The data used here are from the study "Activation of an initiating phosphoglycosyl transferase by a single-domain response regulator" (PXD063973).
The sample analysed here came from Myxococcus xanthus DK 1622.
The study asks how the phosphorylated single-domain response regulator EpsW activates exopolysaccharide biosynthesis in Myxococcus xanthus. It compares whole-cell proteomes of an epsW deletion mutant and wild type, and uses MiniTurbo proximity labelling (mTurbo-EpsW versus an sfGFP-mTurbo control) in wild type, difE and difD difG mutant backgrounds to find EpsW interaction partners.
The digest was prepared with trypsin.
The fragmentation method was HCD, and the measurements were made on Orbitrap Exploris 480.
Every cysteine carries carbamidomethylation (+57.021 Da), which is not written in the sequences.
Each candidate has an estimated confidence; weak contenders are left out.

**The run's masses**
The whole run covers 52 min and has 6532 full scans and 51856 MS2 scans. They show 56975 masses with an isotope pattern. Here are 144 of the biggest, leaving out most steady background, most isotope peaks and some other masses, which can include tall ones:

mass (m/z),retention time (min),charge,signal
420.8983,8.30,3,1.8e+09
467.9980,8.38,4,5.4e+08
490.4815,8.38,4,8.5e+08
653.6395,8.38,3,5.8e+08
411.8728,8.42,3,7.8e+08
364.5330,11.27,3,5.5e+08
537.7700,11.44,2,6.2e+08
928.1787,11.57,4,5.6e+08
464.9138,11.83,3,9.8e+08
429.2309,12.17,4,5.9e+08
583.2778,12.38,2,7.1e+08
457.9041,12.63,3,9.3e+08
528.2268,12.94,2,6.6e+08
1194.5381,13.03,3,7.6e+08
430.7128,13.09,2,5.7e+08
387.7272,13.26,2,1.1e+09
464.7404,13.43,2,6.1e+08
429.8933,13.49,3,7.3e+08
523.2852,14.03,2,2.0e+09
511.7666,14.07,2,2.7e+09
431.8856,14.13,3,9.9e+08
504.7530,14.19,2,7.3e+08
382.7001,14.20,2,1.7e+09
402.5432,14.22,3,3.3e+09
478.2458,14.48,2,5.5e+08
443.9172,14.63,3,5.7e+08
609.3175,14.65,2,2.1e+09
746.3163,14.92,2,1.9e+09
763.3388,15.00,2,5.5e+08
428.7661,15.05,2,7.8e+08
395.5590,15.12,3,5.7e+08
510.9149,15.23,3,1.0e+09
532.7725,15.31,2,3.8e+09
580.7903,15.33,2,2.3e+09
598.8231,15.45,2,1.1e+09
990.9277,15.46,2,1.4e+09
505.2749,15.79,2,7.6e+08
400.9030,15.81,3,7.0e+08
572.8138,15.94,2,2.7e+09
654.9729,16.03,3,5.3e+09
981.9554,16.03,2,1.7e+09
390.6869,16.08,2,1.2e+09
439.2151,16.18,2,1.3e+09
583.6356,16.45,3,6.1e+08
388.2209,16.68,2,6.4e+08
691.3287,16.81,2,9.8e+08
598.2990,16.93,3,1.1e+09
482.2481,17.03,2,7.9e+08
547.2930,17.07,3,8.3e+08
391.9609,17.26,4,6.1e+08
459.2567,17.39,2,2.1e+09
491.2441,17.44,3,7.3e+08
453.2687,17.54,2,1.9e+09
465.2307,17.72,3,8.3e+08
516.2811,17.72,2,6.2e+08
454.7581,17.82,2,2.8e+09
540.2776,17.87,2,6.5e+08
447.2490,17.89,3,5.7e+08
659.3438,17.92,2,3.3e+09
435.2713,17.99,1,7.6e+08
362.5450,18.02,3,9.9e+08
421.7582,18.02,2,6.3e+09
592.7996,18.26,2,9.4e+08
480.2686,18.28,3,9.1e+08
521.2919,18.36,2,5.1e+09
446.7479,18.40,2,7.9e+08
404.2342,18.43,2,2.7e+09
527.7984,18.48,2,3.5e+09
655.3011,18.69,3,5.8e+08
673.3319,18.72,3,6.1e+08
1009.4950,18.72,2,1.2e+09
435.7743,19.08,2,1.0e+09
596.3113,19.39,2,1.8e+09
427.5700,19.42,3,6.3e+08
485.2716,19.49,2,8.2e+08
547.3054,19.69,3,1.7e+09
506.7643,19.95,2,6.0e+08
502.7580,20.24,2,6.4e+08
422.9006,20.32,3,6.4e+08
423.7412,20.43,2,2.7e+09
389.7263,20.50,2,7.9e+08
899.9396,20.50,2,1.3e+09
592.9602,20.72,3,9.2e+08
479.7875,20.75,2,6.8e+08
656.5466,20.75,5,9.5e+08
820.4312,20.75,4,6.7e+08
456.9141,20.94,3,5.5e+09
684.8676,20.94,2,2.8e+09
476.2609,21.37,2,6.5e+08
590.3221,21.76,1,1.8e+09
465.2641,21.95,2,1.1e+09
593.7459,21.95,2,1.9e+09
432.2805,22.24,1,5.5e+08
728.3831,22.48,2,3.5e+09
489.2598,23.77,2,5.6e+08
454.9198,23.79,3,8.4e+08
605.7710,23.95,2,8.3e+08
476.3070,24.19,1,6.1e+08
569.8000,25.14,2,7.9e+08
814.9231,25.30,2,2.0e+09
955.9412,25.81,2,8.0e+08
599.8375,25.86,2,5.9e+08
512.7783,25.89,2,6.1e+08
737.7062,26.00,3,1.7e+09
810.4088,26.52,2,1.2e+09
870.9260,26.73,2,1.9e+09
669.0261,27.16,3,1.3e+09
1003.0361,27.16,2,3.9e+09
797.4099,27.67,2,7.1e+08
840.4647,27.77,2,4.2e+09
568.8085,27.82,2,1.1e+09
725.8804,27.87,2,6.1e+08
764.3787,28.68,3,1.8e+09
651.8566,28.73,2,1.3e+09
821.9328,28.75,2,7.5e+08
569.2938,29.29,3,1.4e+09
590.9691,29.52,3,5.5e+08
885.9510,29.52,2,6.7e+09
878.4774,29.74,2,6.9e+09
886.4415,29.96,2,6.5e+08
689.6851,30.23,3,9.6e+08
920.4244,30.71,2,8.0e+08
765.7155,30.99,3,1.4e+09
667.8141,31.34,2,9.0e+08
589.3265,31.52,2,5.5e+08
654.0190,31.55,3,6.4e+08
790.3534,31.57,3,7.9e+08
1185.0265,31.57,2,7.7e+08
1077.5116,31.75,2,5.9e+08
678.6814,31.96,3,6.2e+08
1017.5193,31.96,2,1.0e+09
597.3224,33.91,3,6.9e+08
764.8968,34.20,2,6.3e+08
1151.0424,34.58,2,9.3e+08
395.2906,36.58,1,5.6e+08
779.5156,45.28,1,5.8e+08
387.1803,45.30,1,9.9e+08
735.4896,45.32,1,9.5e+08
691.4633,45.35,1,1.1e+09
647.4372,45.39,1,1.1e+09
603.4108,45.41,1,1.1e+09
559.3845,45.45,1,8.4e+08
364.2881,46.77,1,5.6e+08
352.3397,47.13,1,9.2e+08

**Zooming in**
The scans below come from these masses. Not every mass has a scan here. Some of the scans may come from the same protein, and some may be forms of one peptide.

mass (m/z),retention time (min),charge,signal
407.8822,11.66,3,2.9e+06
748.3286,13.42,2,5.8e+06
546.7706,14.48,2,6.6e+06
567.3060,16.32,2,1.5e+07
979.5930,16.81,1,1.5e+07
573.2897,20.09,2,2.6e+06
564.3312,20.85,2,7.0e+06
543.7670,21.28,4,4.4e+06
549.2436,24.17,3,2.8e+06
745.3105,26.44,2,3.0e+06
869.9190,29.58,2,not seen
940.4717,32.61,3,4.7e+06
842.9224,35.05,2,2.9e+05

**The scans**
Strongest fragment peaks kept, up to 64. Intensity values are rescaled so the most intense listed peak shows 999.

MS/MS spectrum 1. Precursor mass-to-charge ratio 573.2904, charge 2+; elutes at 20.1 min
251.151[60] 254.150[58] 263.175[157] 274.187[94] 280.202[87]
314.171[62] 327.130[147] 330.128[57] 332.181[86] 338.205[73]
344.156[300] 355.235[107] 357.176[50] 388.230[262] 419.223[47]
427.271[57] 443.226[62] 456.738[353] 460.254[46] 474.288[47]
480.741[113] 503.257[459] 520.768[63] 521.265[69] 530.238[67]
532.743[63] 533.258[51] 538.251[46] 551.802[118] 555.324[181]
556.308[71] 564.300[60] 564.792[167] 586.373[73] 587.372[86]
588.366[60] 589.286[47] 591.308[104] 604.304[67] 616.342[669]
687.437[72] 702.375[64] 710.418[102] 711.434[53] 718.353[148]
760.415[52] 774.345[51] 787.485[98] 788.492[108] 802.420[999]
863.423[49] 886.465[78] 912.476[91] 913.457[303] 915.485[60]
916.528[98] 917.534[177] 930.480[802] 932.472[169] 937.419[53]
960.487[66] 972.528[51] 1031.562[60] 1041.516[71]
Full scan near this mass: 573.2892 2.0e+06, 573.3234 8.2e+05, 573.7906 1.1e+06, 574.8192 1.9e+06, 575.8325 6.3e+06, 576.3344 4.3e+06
Top candidate: SQQWLDNVR, probability 0.99
From: Dipeptidyl-peptidase (MXAN_3774, Q1D5W7)
Identified fragments: 802.42 -> y6, 930.48 -> y7, 616.34 -> y5, 503.26 -> y4, 456.74 -> y7-H2O^2+, 913.46 -> y7-NH3, 344.16 -> b3, 388.23 -> y3, 327.13 -> b3-NH3, 274.19 -> y2, 912.48 -> y7-H2O, 1041.52 -> y8-NH3, 521.27 -> y8-H2O^2+ 13C, 530.24 -> b4, 520.77 -> y8-H2O^2+

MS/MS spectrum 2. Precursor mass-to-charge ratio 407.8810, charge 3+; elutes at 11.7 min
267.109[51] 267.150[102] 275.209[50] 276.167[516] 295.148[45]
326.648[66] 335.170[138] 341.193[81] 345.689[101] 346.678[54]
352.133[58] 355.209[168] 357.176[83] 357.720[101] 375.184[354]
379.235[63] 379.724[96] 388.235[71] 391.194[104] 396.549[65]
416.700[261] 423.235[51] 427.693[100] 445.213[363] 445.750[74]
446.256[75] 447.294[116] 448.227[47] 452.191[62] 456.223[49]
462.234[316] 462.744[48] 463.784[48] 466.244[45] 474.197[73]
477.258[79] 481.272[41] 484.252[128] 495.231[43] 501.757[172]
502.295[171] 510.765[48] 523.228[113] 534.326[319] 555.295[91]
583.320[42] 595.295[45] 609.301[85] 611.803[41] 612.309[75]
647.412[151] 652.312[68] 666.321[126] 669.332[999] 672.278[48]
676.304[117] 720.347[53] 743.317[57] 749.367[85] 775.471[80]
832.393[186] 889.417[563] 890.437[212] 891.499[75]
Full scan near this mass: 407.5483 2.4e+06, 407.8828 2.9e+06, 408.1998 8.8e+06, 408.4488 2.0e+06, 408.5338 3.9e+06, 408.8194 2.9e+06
Top candidate: GCIDQLSTAKK with an M+1 precursor, probability 0.90
From: Dipeptidyl-peptidase (MXAN_3774, Q1D5W7)
Identified fragments: 534.33 -> y5, 502.30 -> y9^2+, 647.41 -> y6, 447.29 -> y4, 379.72 -> y7-NH3^2+, 775.47 -> y7, 446.26 -> y8^2+ 13C, 445.75 -> y8^2+, 388.24 -> y7^2+, 379.24 -> y7-H2O^2+, 275.21 -> y2

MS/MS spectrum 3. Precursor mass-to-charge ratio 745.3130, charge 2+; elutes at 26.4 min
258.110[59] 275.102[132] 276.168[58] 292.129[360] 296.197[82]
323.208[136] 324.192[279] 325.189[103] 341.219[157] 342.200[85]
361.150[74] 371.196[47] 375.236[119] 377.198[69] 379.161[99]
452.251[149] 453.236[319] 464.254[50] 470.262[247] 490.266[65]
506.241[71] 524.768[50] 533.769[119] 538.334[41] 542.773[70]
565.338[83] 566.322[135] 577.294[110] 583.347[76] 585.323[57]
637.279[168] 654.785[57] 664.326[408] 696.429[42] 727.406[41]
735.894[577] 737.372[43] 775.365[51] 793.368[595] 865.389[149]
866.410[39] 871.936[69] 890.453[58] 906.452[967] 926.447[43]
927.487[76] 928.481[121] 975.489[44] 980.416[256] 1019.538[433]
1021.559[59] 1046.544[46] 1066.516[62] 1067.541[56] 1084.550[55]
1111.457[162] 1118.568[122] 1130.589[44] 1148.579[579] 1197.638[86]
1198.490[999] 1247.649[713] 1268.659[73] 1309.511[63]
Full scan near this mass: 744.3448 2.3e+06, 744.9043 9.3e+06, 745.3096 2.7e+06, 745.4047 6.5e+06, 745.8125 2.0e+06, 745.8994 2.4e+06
Top candidate: YQSMDEVMEAMR, probability 0.99
From: non-specific serine/threonine protein kinase (MXAN_6043, Q1CZJ5)
Identified fragments: 1198.49 -> y10, 292.13 -> b2, 980.42 -> y8, 637.28 -> y5, 1111.46 -> y9, 865.39 -> y7, 275.10 -> b2-NH3, 379.16 -> b3, 361.15 -> b3-H2O, 506.24 -> y4, 377.20 -> y3, 1309.51 -> y11-NH3
Further peaks fit a co-eluting peptide: QIVEILESSDVTR, charge 2, m/z 744.90; its peaks: 276.17 -> y2, 341.22 -> b3, 375.24 -> y3, 470.26 -> b4, 577.29 -> y5, 583.35 -> b5, 664.33 -> y6, 696.43 -> b6, 793.37 -> y7, 906.45 -> y8, 1019.54 -> y9, 1148.58 -> y10, 1247.65 -> y11

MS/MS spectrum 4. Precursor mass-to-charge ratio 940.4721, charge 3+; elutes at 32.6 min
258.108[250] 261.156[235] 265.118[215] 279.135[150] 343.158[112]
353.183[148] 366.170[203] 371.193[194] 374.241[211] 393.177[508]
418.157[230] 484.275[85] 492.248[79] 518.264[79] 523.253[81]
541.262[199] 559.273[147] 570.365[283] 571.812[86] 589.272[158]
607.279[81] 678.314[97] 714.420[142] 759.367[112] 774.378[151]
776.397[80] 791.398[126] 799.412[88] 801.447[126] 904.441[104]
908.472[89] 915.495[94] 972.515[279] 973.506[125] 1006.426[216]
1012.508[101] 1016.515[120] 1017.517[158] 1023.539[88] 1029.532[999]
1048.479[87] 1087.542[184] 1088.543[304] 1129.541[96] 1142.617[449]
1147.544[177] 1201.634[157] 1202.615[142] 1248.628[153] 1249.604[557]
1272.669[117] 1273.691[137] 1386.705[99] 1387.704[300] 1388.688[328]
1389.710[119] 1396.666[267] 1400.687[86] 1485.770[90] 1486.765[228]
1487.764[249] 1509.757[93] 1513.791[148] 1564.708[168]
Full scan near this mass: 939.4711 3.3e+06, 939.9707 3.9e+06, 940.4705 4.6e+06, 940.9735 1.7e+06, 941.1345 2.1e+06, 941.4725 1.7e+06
Top candidate: ALDGTTPMNFVSTNDIIGGNSGSPVINK, probability 0.90
From: Dipeptidyl-peptidase (MXAN_3774, Q1D5W7)
Identified fragments: 1029.53 -> y11, 1142.62 -> y12, 570.37 -> y5, 972.52 -> y10, 261.16 -> y2, 418.16 -> internal STND, 374.24 -> y3, 541.26 -> b6-H2O, 1147.54 -> b11, 1564.71 -> b15, 559.27 -> b6, 714.42 -> y7, 801.45 -> y8, 1012.51 -> y11-NH3, 1129.54 -> b11-H2O, 915.50 -> y9, 1048.48 -> b10, 571.81 -> y12^2+

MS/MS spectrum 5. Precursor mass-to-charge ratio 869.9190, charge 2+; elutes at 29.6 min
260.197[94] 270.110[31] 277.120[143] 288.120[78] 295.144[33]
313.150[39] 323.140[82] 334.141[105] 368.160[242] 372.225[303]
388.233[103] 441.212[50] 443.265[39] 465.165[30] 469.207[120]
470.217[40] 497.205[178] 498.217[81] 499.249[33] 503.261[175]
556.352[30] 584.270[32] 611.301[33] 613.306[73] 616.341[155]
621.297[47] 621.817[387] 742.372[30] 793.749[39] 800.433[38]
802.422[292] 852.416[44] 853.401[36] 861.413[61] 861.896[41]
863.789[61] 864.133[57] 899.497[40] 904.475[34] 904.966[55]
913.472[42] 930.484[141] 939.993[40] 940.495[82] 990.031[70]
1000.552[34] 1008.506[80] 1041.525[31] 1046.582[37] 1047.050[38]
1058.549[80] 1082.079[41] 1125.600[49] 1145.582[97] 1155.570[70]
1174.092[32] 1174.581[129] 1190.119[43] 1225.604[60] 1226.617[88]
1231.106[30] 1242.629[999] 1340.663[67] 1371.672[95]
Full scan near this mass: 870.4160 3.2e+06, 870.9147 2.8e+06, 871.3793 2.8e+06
Relative to scan 1, the neutral mass is about 593.26 Da heavier. Recurring here: scan 1's y3, y4, y5, y6 and y7.
Top candidate: YGFEPSQQWLDNVR, probability 0.90
From: Dipeptidyl-peptidase (MXAN_3774, Q1D5W7)
Identified fragments: 1242.63 -> y10, 621.82 -> y10^2+, 802.42 -> y6, 368.16 -> b3, 497.21 -> b4, 503.26 -> y4, 616.34 -> y5, 277.12 -> internal FE, 930.48 -> y7, 469.21 -> a4, 334.14 -> internal GFE, 388.23 -> y3, 1145.58 -> y9, 1371.67 -> y11, 1226.62 -> y10-NH3 13C, 1058.55 -> y8, 613.31 -> y10-NH3^2+, 861.41 -> p-NH3^2+, 1225.60 -> y10-NH3, 441.21 -> internal PSQQ, 313.15 -> internal PSQ, 295.14 -> internal PSQ-H2O, 1041.53 -> y8-NH3

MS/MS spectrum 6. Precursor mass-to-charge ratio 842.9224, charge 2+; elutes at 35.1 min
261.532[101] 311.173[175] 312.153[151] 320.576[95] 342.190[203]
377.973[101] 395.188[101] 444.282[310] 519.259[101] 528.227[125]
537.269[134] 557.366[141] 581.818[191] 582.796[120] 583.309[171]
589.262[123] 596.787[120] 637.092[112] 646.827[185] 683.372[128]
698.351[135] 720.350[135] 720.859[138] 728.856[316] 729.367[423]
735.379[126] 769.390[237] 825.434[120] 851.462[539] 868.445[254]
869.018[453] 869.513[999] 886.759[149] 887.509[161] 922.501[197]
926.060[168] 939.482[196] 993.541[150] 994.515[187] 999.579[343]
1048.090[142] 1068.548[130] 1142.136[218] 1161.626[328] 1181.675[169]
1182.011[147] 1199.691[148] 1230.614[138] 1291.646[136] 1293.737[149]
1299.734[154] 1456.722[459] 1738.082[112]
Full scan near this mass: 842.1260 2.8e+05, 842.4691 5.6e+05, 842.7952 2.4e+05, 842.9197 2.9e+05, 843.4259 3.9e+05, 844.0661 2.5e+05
Top candidate: no confident match

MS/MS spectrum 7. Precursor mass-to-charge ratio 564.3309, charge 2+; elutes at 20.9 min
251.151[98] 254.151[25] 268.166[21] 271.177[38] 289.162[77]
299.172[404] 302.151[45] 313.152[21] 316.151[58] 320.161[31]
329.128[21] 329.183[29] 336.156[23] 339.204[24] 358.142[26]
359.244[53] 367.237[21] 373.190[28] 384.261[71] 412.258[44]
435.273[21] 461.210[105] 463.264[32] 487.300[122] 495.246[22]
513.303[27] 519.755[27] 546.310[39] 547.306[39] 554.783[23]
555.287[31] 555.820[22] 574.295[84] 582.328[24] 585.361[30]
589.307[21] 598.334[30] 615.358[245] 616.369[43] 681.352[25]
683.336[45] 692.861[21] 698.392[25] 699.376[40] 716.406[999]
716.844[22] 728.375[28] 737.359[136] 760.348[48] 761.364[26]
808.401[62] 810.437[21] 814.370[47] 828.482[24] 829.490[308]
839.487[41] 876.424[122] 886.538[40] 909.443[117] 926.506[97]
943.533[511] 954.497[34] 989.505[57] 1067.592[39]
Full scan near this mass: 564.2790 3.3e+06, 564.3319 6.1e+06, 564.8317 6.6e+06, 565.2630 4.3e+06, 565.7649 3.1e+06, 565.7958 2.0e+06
Top candidate: ALNITQQIAR, probability 0.99
From: non-specific serine/threonine protein kinase (MXAN_6043, Q1CZJ5)
Identified fragments: 716.41 -> y6, 943.53 -> y8, 299.17 -> b3, 829.49 -> y7, 615.36 -> y5, 487.30 -> y4, 926.51 -> y8-NH3, 384.26 -> a4, 359.24 -> y3, 412.26 -> b4, 699.38 -> y6-NH3, 271.18 -> a3, 463.26 -> y8-H2O^2+, 598.33 -> y5-NH3, 329.18 -> internal NIT, 513.30 -> b5, 698.39 -> y6-H2O, 555.82 -> p-NH3^2+

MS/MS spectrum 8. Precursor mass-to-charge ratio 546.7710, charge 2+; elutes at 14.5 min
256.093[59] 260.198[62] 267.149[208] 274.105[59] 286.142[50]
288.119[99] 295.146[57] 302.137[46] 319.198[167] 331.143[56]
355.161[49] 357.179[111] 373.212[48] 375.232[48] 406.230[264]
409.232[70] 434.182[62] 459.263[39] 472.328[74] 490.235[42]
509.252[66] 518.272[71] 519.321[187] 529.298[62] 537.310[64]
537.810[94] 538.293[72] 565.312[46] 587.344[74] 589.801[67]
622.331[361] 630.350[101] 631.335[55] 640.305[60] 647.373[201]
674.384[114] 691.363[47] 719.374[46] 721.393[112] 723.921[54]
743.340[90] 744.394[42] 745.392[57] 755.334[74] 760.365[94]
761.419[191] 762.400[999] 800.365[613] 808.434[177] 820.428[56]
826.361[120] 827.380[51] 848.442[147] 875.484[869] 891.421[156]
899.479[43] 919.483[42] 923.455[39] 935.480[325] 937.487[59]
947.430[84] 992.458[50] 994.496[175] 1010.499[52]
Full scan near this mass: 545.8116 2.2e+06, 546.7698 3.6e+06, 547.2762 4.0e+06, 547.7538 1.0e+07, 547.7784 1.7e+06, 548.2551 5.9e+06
Top candidate: GCIDQLSTAK, probability 0.99
From: Dipeptidyl-peptidase (MXAN_3774, Q1D5W7)
Identified fragments: 762.40 -> y7, 875.48 -> y8, 406.23 -> y4, 647.37 -> y6, 319.20 -> y3, 357.18 -> internal IDQ, 630.35 -> y6-NH3, 509.25 -> y9-H2O^2+, 331.14 -> b3, 744.39 -> y7-H2O

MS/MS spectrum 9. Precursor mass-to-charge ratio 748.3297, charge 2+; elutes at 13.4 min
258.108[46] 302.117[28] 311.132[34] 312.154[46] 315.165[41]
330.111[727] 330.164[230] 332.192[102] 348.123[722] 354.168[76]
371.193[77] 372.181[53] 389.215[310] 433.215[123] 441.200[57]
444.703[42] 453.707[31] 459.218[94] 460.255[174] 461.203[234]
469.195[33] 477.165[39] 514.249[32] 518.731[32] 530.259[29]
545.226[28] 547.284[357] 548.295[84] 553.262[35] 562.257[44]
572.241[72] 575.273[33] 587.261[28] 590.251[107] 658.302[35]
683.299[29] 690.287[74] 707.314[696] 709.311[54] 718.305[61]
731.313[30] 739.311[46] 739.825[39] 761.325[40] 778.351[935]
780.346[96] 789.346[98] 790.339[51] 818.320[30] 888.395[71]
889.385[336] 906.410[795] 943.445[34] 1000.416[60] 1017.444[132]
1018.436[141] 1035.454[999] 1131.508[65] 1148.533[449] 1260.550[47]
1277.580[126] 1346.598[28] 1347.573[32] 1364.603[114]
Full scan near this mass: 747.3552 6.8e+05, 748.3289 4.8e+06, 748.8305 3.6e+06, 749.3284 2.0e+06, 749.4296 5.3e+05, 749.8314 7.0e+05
Top candidate: MSELEQACSAGNAK, probability 0.99
From: Dipeptidyl-peptidase (MXAN_3774, Q1D5W7)
Identified fragments: 1035.45 -> y10, 778.35 -> y8, 906.41 -> y9, 330.11 -> b3-H2O, 348.12 -> b3, 707.31 -> y7, 1148.53 -> y11, 547.28 -> y6, 889.39 -> y9-NH3, 389.22 -> y4, 461.20 -> b4, 330.16 -> internal SEL, 460.26 -> y5, 1017.44 -> y10-H2O, 1277.58 -> y12, 433.22 -> a4, 1364.60 -> y13, 590.25 -> b5, 332.19 -> y3, 789.35 -> b7, 371.19 -> internal LEQ, 690.29 -> y7-NH3, 572.24 -> b5-H2O, 888.40 -> y9-H2O, 1131.51 -> y11-NH3, 718.31 -> b6, 1260.55 -> y12-NH3, 258.11 -> internal EQ, 312.15 -> internal SEL-H2O, 562.26 -> a5, 444.70 -> y9-H2O^2+, 315.17 -> y3-NH3, 761.33 -> y8-NH3, 1347.57 -> y13-NH3, 453.71 -> y9^2+, 530.26 -> y6-NH3, 1346.60 -> y13-H2O

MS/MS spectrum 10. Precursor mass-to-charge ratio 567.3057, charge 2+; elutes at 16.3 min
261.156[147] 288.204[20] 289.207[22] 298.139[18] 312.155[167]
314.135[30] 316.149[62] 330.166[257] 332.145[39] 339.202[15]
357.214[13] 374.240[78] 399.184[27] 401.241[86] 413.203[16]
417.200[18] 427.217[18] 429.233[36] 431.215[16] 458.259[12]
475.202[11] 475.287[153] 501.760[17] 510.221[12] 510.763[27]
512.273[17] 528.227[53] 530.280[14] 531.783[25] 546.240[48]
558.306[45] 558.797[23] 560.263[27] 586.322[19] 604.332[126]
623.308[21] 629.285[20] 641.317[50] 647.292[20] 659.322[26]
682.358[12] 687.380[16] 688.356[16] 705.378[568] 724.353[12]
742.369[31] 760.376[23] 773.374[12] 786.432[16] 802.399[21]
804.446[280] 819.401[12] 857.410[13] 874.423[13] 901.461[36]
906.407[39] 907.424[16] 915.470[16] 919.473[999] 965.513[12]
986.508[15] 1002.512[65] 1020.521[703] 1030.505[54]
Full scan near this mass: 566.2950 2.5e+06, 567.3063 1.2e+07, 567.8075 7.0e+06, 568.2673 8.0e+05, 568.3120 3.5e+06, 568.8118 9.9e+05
Top candidate: ITDVTETLNK, probability 0.99
From: Dipeptidyl-peptidase (MXAN_3774, Q1D5W7)
Identified fragments: 919.47 -> y8, 1020.52 -> y9, 705.38 -> y6, 804.45 -> y7, 330.17 -> b3, 312.16 -> b3-H2O, 475.29 -> y4, 261.16 -> y2, 604.33 -> y5, 401.24 -> a4, 374.24 -> y3, 1002.51 -> y9-H2O, 316.15 -> internal TDV, 641.32 -> b6-H2O, 558.31 -> p-H2O^2+, 332.15 -> internal TET, 429.23 -> b4, 901.46 -> y8-H2O, 742.37 -> b7-H2O, 314.14 -> internal TET-H2O, 510.76 -> y9^2+, 659.32 -> b6, 558.80 -> p-NH3^2+, 760.38 -> b7, 586.32 -> y5-H2O, 417.20 -> internal TDVT, 298.14 -> internal TDV-H2O, 501.76 -> y9-H2O^2+, 512.27 -> b5-H2O, 786.43 -> y7-H2O, 431.22 -> internal VTET, 688.36 -> y6-NH3, 530.28 -> b5, 357.21 -> y3-NH3, 458.26 -> y4-NH3

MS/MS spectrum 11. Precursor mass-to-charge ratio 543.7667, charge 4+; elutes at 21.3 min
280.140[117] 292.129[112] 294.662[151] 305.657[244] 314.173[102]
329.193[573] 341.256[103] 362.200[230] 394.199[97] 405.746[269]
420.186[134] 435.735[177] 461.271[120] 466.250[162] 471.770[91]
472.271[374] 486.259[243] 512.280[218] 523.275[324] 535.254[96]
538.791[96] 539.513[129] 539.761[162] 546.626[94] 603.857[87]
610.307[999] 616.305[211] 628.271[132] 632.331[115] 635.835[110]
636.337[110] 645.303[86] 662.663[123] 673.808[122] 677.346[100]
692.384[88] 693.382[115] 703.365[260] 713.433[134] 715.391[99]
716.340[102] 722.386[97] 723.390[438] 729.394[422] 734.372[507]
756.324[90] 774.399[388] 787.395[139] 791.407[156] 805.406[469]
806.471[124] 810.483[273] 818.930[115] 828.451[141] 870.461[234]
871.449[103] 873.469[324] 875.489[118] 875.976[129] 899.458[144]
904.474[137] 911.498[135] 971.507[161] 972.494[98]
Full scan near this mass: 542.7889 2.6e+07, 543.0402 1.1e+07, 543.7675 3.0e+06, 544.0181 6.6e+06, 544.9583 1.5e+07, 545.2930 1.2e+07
Top candidate: WSDKGAQEGELTFISGHPGR, probability 0.99
From: Dipeptidyl-peptidase (MXAN_3774, Q1D5W7)
Identified fragments: 610.31 -> y6, 329.19 -> y3, 723.39 -> y7, 523.28 -> y5, 305.66 -> y6^2+, 486.26 -> y9^2+, 870.46 -> y8, 362.20 -> y7^2+, 435.74 -> y8^2+, 539.76 -> p-NH3^4+ 13C, 466.25 -> y4, 971.51 -> y9, 628.27 -> b6-NH3, 539.51 -> p-NH3^4+, 662.66 -> y19^3+, 636.34 -> y12^2+ 13C, 635.84 -> y12^2+, 716.34 -> b13-H2O^2+, 756.32 -> b7-NH3, 645.30 -> b6

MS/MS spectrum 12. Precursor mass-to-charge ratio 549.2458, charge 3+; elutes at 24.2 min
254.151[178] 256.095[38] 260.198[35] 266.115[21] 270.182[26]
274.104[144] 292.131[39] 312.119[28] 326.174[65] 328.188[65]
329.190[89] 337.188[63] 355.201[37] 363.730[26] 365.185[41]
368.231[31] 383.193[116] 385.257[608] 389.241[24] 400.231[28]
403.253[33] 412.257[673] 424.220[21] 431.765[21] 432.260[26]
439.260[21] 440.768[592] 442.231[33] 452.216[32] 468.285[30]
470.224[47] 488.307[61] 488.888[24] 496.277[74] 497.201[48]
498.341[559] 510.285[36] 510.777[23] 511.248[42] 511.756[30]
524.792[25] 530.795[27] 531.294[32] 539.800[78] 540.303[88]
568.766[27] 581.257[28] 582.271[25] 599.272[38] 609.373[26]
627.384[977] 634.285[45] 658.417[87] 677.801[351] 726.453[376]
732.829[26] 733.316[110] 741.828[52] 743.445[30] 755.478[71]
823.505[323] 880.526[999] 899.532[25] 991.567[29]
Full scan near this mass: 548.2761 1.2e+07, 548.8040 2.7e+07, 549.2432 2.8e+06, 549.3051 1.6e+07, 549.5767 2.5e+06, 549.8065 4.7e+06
Top candidate: YQSMDEVMEAMRR, probability 0.90
From: non-specific serine/threonine protein kinase (MXAN_6043, Q1CZJ5)
Identified fragments: 677.80 -> y11^2+, 733.32 -> y12-NH3^2+, 741.83 -> y12^2+, 634.29 -> y10^2+, 511.25 -> y8^2+, 292.13 -> b2, 568.77 -> y9^2+, 732.83 -> y12-H2O^2+
Further peaks fit a co-eluting peptide: SEGPVELPLR, charge 2, m/z 548.80; its peaks: 274.10 -> b3, 385.26 -> y3, 470.22 -> b5, 498.34 -> y4, 599.27 -> b6, 627.38 -> y5, 726.45 -> y6, 823.51 -> y7, 880.53 -> y8

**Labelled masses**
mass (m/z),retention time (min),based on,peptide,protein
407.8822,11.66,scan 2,GCIDQLSTAKK with an M+1 precursor,Dipeptidyl-peptidase (Q1D5W7)
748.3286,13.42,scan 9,MSELEQACSAGNAK,Dipeptidyl-peptidase (Q1D5W7)
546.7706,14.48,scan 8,GCIDQLSTAK,Dipeptidyl-peptidase (Q1D5W7)
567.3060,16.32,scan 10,ITDVTETLNK,Dipeptidyl-peptidase (Q1D5W7)
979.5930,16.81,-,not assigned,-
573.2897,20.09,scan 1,SQQWLDNVR,Dipeptidyl-peptidase (Q1D5W7)
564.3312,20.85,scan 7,ALNITQQIAR,non-specific serine/threonine protein kinase (Q1CZJ5)
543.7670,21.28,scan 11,WSDKGAQEGELTFISGHPGR,Dipeptidyl-peptidase (Q1D5W7)
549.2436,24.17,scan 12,YQSMDEVMEAMRR,non-specific serine/threonine protein kinase (Q1CZJ5)
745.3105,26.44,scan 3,YQSMDEVMEAMR,non-specific serine/threonine protein kinase (Q1CZJ5)
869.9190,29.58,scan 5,YGFEPSQQWLDNVR,Dipeptidyl-peptidase (Q1D5W7)
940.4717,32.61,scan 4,ALDGTTPMNFVSTNDIIGGNSGSPVINK,Dipeptidyl-peptidase (Q1D5W7)
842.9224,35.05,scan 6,not assigned,-

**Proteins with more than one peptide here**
- Scans 1, 2, 4, 5, 8, 9, 10 and 11: 8 peptides of Dipeptidyl-peptidase (MXAN_3774, Q1D5W7). These scans cover residues 54-67, 97-107, 136-145, 163-176, 250-269 and 617-644 of its 714 residues.
- Scans 3, 7 and 12: 3 peptides of non-specific serine/threonine protein kinase (MXAN_6043, Q1CZJ5). These scans cover residues 131-140 and 290-302 of its 545 residues.